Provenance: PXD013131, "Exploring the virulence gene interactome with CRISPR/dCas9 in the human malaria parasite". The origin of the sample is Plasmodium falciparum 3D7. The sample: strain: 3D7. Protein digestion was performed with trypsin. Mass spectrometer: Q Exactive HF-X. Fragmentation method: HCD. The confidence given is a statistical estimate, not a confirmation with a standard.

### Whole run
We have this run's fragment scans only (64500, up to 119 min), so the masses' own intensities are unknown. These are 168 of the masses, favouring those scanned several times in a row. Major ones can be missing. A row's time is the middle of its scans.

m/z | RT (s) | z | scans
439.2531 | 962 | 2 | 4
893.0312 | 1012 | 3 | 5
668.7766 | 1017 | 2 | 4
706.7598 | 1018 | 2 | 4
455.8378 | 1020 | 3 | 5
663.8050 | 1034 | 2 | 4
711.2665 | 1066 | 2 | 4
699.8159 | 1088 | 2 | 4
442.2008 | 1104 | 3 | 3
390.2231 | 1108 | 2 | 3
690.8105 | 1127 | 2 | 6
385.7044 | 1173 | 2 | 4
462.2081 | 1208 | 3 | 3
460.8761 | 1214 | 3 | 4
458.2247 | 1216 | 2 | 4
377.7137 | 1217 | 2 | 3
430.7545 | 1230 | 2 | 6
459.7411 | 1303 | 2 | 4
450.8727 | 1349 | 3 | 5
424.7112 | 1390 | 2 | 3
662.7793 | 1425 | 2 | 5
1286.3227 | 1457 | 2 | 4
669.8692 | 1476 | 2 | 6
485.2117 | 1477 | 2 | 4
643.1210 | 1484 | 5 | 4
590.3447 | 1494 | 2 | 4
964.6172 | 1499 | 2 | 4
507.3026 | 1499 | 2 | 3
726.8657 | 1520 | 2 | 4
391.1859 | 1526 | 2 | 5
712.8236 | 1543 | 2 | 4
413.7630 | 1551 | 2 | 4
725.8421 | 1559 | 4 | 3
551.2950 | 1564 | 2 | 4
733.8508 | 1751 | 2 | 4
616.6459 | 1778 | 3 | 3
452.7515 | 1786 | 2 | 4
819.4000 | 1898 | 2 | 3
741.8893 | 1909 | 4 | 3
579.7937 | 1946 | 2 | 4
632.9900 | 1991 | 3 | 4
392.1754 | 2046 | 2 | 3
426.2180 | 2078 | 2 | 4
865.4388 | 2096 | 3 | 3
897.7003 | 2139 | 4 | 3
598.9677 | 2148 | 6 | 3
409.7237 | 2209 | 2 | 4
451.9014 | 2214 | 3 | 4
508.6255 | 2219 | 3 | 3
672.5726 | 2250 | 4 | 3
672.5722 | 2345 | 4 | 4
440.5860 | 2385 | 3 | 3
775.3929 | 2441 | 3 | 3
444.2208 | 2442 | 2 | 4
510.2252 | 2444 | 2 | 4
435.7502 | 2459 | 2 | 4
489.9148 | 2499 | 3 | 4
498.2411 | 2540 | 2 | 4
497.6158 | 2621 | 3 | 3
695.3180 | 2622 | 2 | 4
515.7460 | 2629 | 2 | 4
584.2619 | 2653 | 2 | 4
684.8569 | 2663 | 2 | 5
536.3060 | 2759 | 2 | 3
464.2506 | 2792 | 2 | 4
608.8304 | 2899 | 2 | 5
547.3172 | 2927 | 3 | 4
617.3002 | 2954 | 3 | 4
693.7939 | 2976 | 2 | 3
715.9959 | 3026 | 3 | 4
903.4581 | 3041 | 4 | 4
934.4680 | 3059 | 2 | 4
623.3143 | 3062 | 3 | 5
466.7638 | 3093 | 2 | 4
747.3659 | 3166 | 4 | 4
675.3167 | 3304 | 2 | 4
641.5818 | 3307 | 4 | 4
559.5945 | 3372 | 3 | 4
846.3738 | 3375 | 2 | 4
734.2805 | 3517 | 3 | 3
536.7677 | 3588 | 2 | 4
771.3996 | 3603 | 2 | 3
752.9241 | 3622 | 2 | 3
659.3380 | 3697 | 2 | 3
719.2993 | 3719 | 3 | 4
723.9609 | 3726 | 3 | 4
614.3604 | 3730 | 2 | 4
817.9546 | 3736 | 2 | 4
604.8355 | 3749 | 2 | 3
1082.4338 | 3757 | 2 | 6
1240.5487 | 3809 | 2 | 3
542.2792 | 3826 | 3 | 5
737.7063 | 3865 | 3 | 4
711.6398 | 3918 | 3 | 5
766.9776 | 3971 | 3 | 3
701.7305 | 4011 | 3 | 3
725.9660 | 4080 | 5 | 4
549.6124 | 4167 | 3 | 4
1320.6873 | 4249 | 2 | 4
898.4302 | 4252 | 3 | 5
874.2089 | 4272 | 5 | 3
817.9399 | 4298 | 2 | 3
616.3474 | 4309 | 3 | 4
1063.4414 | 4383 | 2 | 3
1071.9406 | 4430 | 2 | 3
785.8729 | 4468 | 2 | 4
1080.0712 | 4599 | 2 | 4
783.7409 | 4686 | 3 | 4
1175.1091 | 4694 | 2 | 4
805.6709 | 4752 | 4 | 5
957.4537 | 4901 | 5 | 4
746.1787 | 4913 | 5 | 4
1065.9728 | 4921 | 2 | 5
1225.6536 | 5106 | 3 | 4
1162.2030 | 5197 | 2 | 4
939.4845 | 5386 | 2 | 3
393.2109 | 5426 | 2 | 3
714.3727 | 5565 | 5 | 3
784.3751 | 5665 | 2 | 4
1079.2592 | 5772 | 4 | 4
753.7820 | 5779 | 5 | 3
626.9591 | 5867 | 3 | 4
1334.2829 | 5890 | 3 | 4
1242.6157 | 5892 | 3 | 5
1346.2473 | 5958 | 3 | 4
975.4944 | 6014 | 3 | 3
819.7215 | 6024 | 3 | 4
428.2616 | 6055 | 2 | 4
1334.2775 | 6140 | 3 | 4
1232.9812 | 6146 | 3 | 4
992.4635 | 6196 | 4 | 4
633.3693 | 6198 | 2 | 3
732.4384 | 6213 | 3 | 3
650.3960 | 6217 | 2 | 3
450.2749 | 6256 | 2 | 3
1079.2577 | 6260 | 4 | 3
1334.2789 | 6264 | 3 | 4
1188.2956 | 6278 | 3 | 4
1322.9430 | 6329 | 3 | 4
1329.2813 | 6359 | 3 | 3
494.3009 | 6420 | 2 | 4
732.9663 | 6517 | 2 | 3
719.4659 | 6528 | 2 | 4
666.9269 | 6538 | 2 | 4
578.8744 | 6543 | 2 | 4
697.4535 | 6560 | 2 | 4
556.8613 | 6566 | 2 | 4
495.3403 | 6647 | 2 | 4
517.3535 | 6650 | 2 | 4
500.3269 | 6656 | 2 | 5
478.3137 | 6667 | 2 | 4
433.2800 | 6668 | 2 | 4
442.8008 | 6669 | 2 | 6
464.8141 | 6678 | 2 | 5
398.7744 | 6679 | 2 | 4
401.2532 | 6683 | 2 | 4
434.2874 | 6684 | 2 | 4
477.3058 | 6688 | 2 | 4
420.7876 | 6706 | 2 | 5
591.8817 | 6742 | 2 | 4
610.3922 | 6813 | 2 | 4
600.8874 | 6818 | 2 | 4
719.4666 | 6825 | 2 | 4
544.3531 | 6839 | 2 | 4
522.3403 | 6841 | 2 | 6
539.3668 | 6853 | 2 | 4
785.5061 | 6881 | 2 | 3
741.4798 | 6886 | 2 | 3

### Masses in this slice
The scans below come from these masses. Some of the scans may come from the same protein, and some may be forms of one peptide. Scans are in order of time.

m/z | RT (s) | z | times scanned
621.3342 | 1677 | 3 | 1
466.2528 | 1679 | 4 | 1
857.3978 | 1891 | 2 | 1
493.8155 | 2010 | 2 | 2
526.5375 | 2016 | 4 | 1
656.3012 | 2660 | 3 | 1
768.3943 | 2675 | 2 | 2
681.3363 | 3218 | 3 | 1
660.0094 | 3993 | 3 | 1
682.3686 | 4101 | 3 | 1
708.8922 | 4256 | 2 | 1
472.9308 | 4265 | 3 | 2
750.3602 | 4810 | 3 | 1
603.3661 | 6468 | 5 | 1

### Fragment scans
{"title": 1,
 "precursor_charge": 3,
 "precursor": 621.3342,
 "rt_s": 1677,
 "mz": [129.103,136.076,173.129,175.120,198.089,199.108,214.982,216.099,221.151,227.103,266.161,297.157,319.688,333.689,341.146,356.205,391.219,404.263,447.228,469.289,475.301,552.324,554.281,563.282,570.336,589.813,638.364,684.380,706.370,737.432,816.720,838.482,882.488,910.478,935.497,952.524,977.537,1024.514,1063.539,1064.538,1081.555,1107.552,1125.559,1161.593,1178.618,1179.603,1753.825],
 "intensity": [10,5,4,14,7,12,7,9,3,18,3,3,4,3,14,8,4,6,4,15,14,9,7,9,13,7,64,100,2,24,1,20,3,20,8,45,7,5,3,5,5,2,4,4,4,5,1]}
Interpretation: RQAITNPENTVYATKR
Confidence: 99%
Fragment assignments: y1 = 175.120 | y3 = 404.263 | y4 = 475.301 | y5 = 638.364 | y5++ = 319.688 | y6 = 737.432 | y7 = 838.482 | y8 = 952.524 | y9 = 1081.555 | y10 = 1178.618 | y10++ = 589.813 | b3 = 356.205 | b4 = 469.289 | b5 = 570.336 | b6 = 684.380 | b7++ = 391.219 | b8 = 910.478 | b9 = 1024.514 | b10 = 1125.559 | b10++ = 563.282 | y8-NH3 = 935.497 | y9-NH3 = 1064.538 | y10-NH3 = 1161.593 | b5-H2O = 552.324 | b6-H2O++ = 333.689 | b8-NH3++ = 447.228 | b10-H2O = 1107.552 | b10-H2O++ = 554.281 | int. TN-H2O = 198.089 | int. PE-CO = 199.108 | int. TN = 216.099 | int. PE = 227.103 | int. NPE = 341.146 | immonium Y = 136.076

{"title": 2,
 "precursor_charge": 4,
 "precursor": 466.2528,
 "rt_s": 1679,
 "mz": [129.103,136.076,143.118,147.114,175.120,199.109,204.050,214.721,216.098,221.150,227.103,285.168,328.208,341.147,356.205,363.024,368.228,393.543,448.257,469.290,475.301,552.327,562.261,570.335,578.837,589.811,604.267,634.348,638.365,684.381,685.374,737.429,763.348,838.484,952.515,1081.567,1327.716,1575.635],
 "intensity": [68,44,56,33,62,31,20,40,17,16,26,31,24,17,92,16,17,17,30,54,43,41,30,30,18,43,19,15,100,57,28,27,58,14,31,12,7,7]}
The same neutral mass as scan 1, in a different charge state and at about the same time. Shared peaks include scan 1's y1, y4, y5, y6, y7, y8, y9 and y10++.
Interpretation: RQAITNPENTVYATKR
Confidence: 99%
Fragment assignments: y1 = 175.120 | y4 = 475.301 | y5 = 638.365 | y6 = 737.429 | y7 = 838.484 | y8 = 952.515 | y9 = 1081.567 | y10++ = 589.811 | y10+++ = 393.543 | b2 = 285.168 | b3 = 356.205 | b4 = 469.290 | b5 = 570.335 | b6 = 684.381 | b5-H2O = 552.327 | a3 = 328.208 | int. PE-CO = 199.109 | int. TN = 216.098 | int. PE = 227.103 | int. NPE = 341.147 | immonium Y = 136.076

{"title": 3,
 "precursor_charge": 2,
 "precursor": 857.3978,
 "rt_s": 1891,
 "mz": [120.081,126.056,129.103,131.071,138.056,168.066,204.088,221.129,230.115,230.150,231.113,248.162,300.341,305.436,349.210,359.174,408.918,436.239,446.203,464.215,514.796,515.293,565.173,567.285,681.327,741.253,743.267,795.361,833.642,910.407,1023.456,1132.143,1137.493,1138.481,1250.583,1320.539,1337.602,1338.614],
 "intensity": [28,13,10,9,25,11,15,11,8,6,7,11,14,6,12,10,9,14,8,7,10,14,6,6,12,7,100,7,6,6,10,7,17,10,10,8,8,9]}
Interpretation: FTQSLNNNNNMSTTK
Confidence: 99%
Fragment assignments: y2 = 248.162 | y3 = 349.210 | y4 = 436.239 | y5 = 567.285 | y6 = 681.327 | y7 = 795.361 | y9 = 1023.456 | y10 = 1137.493 | y11 = 1250.583 | y12 = 1337.602 | b4 = 464.215 | y1-H2O = 129.103 | y2-H2O = 230.150 | b2-H2O = 231.113 | b3-H2O = 359.174 | b4-H2O = 446.203 | a2 = 221.129 | immonium F = 120.081 | y12 13C = 1338.614

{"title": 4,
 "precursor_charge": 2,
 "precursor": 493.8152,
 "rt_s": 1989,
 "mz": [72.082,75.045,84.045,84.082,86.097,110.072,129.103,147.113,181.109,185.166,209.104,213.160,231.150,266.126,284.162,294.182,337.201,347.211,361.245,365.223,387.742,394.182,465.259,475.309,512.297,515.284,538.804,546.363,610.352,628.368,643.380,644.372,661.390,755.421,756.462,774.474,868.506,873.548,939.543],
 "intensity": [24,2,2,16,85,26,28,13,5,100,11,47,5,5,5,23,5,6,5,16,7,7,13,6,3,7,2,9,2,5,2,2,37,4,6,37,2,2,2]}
Interpretation: unknown

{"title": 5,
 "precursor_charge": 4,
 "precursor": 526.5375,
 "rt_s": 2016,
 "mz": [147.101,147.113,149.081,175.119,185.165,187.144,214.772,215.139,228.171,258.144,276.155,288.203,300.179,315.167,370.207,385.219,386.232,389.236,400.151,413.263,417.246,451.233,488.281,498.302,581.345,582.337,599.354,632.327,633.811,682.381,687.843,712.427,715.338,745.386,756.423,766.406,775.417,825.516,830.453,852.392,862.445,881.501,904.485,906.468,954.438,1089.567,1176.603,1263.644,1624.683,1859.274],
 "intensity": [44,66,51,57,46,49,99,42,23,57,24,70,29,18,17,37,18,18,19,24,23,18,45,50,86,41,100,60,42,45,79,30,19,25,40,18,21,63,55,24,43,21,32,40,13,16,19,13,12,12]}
Interpretation: KQQITIQSSGGLSKEEIEK
Confidence: 99%
Fragment assignments: y1 = 147.113 | y2 = 276.155 | y3 = 389.236 | y6 = 775.417 | y7 = 862.445 | y8++ = 488.281 | y10 = 1089.567 | y11 = 1176.603 | y12 = 1263.644 | y12++ = 632.327 | b3 = 385.219 | b4 = 498.302 | b5 = 599.354 | b5++ = 300.179 | b6 = 712.427 | y2-H2O = 258.144 | y5-H2O++ = 315.167 | y13-NH3++ = 687.843 | b5-H2O = 581.345 | int. IT-CO = 187.144 | int. IT = 215.139 | int. QQI = 370.207

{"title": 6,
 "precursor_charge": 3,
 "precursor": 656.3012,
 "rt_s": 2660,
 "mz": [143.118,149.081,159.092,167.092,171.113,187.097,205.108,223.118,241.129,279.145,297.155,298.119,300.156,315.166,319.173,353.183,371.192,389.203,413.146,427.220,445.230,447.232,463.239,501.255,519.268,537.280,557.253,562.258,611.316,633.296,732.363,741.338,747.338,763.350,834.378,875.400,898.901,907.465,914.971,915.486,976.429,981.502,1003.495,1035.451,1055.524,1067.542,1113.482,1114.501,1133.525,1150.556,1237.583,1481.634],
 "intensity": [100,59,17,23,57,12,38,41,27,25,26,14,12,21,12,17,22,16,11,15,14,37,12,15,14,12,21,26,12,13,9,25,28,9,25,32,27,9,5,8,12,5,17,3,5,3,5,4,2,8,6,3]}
Interpretation: AVEWDESFKQNADQSGR
Confidence: 99%
Fragment assignments: y3 = 319.173 | y4 = 447.232 | y5 = 562.258 | y6 = 633.296 | y7 = 747.338 | y8 = 875.400 | y9 = 1003.495 | y10 = 1150.556 | y11 = 1237.583 | y13++ = 741.338 | y14++ = 834.378 | y15++ = 898.901 | b2 = 171.113 | b3 = 300.156 | y10-NH3 = 1133.525 | a2 = 143.118 | immonium W = 159.092

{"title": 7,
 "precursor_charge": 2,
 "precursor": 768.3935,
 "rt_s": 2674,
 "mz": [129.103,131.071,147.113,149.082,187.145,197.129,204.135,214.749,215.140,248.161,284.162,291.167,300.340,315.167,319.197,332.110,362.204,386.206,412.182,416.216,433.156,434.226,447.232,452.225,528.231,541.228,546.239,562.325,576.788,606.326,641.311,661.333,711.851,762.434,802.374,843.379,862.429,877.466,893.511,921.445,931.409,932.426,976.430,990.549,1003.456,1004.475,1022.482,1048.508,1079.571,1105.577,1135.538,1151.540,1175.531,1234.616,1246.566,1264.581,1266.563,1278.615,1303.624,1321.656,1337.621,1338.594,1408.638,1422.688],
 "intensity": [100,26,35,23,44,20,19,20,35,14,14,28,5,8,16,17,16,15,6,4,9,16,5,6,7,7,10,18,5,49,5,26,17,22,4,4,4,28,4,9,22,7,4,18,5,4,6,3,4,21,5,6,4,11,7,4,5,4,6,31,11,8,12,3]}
Interpretation: LTSEDLDSIKDATK
Confidence: 99%
Fragment assignments: y1 = 147.113 | y2 = 248.161 | y3 = 319.197 | y4 = 434.226 | y5 = 562.325 | y7 = 762.434 | y8 = 877.466 | y9 = 990.549 | y10 = 1105.577 | y11 = 1234.616 | y12 = 1321.656 | y12++ = 661.333 | y13 = 1422.688 | y13++ = 711.851 | b2 = 215.140 | b5 = 546.239 | y1-H2O = 129.103 | y4-H2O = 416.216 | y12-H2O = 1303.624 | b2-H2O = 197.129 | b3-H2O = 284.162 | b5-H2O = 528.231 | b6-H2O = 641.311 | b8-H2O = 843.379 | a2 = 187.145 | int. KDA = 315.167 | int. SED = 332.110 | int. TSED = 433.156
Likely co-fragmented peptide: KAADETWEPFASGK (2+, m/z 768.87): y2 = 204.135 | y3 = 291.167 | y4 = 362.204 | b4 = 386.206 | y6 = 606.326 | b7 = 802.374 | y8 = 921.445 | y10 = 1151.540 | y11 = 1266.563 | y13 = 1408.638

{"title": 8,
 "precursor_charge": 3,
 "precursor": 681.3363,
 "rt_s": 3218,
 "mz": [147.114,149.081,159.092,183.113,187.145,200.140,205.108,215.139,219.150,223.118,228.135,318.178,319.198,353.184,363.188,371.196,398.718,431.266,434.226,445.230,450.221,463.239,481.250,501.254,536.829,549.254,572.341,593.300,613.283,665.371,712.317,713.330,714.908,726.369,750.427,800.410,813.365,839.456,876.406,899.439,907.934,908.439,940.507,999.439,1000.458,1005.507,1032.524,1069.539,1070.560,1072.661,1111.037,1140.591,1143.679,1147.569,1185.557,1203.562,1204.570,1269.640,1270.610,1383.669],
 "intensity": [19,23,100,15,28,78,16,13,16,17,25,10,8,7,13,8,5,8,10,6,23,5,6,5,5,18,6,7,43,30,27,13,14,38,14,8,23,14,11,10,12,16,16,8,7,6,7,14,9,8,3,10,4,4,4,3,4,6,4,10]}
Interpretation: NLTDSKNEAETLIYSSEK
Confidence: 99%
Fragment assignments: y1 = 147.114 | y3 = 363.188 | y4 = 450.221 | y5 = 613.283 | y6 = 726.369 | y7 = 839.456 | y8 = 940.507 | y9 = 1069.539 | y10 = 1140.591 | y11 = 1269.640 | y12 = 1383.669 | y16++ = 907.934 | b2 = 228.135 | b11 = 1203.562 | y16-NH3++ = 899.439 | b11-H2O = 1185.557 | a2 = 200.140 | y16++ 13C = 908.439 | b11 13C = 1204.570

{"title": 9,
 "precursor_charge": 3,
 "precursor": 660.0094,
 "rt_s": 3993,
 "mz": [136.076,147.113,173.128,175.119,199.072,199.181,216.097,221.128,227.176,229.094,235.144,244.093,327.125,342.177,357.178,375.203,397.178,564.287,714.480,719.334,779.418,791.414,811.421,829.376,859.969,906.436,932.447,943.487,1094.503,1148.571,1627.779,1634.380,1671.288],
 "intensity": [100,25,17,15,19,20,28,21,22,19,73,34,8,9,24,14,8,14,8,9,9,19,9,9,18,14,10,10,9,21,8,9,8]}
Interpretation: NELFNLVNKDNINFQR
Confidence: 90%
Fragment assignments: y1 = 175.119 | y4 = 564.287 | y6 = 791.414 | y7 = 906.436 | y9 = 1148.571 | y13++ = 811.421 | b2 = 244.093 | b3 = 357.178 | a2 = 216.097 | int. NIN = 342.177 | int. LFN = 375.203

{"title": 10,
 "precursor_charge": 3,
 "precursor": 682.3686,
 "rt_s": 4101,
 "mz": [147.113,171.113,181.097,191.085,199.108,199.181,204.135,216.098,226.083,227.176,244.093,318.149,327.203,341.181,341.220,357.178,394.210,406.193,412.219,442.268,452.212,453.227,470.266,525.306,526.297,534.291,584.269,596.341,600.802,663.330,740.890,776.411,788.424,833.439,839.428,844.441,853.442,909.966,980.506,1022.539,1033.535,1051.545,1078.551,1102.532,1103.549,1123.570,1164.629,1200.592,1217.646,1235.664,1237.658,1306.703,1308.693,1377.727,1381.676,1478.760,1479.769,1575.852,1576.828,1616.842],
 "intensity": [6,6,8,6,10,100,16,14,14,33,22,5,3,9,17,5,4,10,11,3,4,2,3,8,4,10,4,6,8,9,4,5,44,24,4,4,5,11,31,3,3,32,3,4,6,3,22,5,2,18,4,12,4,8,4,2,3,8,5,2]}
Interpretation: IINEPTAAALAFGLEKSDGK
Confidence: 99%
Fragment assignments: y1 = 147.113 | y2 = 204.135 | y4 = 406.193 | y5 = 534.291 | y6 = 663.330 | y7 = 776.411 | y8 = 833.439 | y9 = 980.506 | y10 = 1051.545 | y11 = 1164.629 | y12 = 1235.664 | y13 = 1306.703 | y16 = 1575.852 | y16++ = 788.424 | y18++ = 909.966 | b2 = 227.176 | b3 = 341.220 | b4 = 470.266 | y10-H2O = 1033.535 | y12-H2O = 1217.646 | y17-NH3++ = 844.441 | a2 = 199.181 | a4 = 442.268 | int. GL = 171.113 | int. PT-H2O = 181.097 | int. PT = 199.108 | int. NE-CO = 216.098 | int. NE-H2O = 226.083 | int. NE = 244.093 | int. AAAL = 327.203 | int. PTAA = 341.181 | int. INE = 357.178 | int. PTAAA = 412.219 | int. PTAAAL = 525.306

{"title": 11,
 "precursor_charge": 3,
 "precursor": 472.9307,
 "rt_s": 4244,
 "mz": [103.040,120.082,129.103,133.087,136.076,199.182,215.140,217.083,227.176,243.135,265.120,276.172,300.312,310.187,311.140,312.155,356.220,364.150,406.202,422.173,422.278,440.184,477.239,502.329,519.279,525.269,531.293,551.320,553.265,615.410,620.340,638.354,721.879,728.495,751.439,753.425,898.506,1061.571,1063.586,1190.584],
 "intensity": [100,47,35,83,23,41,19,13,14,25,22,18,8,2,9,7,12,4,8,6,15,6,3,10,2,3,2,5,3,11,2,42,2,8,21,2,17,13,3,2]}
Interpretation: ILEYFISEFKK
Confidence: 99%
Fragment assignments: y3 = 422.278 | y4 = 551.320 | y5 = 638.354 | y6 = 751.439 | y7 = 898.506 | y8 = 1061.571 | y8++ = 531.293 | b2 = 227.176 | b3 = 356.220 | b4 = 519.279 | y1-H2O = 129.103 | y5-H2O = 620.340 | a2 = 199.182 | int. SEF = 364.150 | int. LEY = 406.202 | int. EYF-H2O = 422.173 | int. EYF = 440.184 | int. FISE = 477.239 | int. LEYF = 553.265 | immonium F = 120.082 | immonium Y = 136.076

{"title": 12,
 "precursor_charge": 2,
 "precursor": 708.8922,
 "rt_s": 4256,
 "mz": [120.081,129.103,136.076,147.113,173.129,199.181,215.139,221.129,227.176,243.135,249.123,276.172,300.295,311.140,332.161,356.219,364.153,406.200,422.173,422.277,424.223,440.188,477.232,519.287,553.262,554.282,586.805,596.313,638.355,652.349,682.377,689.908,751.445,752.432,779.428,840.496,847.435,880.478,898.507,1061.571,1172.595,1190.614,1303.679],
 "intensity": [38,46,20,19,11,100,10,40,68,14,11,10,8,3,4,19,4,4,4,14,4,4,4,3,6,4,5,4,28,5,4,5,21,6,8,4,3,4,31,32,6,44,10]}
Same neutral mass as scan 11, at another charge and at about the same time. Recurring here: that scan's b2, b3, b4, y3, y5, y6, y7 and y8.
Interpretation: ILEYFISEFKK
Confidence: 99%
Fragment assignments: y1 = 147.113 | y3 = 422.277 | y5 = 638.355 | y6 = 751.445 | y7 = 898.507 | y8 = 1061.571 | y9 = 1190.614 | y10++ = 652.349 | b2 = 227.176 | b3 = 356.219 | b4 = 519.287 | y1-H2O = 129.103 | y9-H2O = 1172.595 | y9-H2O++ = 586.805 | a2 = 199.181 | int. LE-CO = 215.139 | int. LE = 243.135 | int. FK = 276.172 | int. YF = 311.140 | int. SEF = 364.153 | int. LEY = 406.200 | int. YFI = 424.223 | immonium F = 120.081 | immonium Y = 136.076

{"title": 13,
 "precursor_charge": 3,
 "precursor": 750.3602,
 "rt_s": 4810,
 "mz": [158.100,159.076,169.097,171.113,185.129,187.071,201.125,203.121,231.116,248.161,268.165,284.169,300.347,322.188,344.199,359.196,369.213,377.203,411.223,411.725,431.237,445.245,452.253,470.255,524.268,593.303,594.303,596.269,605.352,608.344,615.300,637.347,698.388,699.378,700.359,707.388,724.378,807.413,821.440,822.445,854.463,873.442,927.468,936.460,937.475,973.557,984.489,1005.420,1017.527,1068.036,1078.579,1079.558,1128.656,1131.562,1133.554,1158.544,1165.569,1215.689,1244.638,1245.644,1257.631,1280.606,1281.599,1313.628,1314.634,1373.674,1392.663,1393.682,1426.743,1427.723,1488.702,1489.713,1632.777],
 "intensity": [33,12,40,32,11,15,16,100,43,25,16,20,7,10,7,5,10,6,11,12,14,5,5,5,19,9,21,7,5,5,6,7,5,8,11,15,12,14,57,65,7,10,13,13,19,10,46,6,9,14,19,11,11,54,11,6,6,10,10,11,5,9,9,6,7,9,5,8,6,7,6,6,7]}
Interpretation: MVLSGEGSDEIFGGYLYFHK
Confidence: 99%
Fragment assignments: y2 = 284.169 | y4 = 594.303 | y5 = 707.388 | y7 = 927.468 | y8 = 984.489 | y9 = 1131.562 | y10 = 1244.638 | y11 = 1373.674 | y12 = 1488.702 | y14 = 1632.777 | b2 = 231.116 | b3 = 344.199 | b4 = 431.237 | b10 = 1005.420 | a2 = 203.121 | y10 13C = 1245.644 | y12 13C = 1489.713

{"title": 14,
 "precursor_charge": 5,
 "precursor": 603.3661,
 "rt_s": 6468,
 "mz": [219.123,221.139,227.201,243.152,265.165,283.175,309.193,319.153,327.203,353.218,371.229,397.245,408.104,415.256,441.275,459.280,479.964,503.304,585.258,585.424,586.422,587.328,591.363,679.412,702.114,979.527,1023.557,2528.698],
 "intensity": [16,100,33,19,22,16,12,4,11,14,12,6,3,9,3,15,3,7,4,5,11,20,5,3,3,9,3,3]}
Interpretation: unidentified

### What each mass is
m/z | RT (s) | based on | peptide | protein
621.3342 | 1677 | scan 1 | RQAITNPENTVYATKR | Heat shock protein 70 (Q8II24)
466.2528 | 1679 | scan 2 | RQAITNPENTVYATKR | Heat shock protein 70 (Q8II24)
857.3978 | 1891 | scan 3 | FTQSLNNNNNMSTTK | Inner membrane complex protein 1f, putative (A0A5K1K988)
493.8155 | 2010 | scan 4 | unassigned | -
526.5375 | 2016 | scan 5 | KQQITIQSSGGLSKEEIEK | Heat shock protein 70 (Q8II24)
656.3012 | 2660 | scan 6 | AVEWDESFKQNADQSGR | asparagine synthase (glutamine-hydrolyzing) (O77330)
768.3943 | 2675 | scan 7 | LTSEDLDSIKDATK | Heat shock protein 70 (Q8II24)
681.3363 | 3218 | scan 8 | NLTDSKNEAETLIYSSEK | Heat shock protein 70 (Q8II24)
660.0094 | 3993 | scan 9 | NELFNLVNKDNINFQR | Inner membrane complex protein 1f, putative (A0A5K1K988)
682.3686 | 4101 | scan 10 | IINEPTAAALAFGLEKSDGK | Heat shock protein 70 (Q8II24)
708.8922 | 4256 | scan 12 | ILEYFISEFKK | Heat shock protein 70 (Q8II24)
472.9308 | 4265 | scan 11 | ILEYFISEFKK | Heat shock protein 70 (Q8II24)
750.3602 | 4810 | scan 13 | MVLSGEGSDEIFGGYLYFHK | asparagine synthase (glutamine-hydrolyzing) (O77330)
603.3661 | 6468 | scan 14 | unassigned | -

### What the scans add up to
- Scans 1, 2, 5, 7, 8, 10, 11 and 12: 6 peptides of Heat shock protein 70 (PF3D7_1134000, Q8II24). These scans cover residues 95-110, 207-226, 270-280, 530-548, 565-582 and 610-623 of its 663 residues.
- Scans 3 and 9: 2 peptides of Inner membrane complex protein 1f, putative (PF3D7_1351700, A0A5K1K988). These scans cover residues 870-885 and 935-949 of its 1318 residues.
- Scans 6 and 13: 2 peptides of asparagine synthase (glutamine-hydrolyzing) (PF3D7_0309500, O77330). These scans cover residues 382-401 and 566-582 of its 610 residues.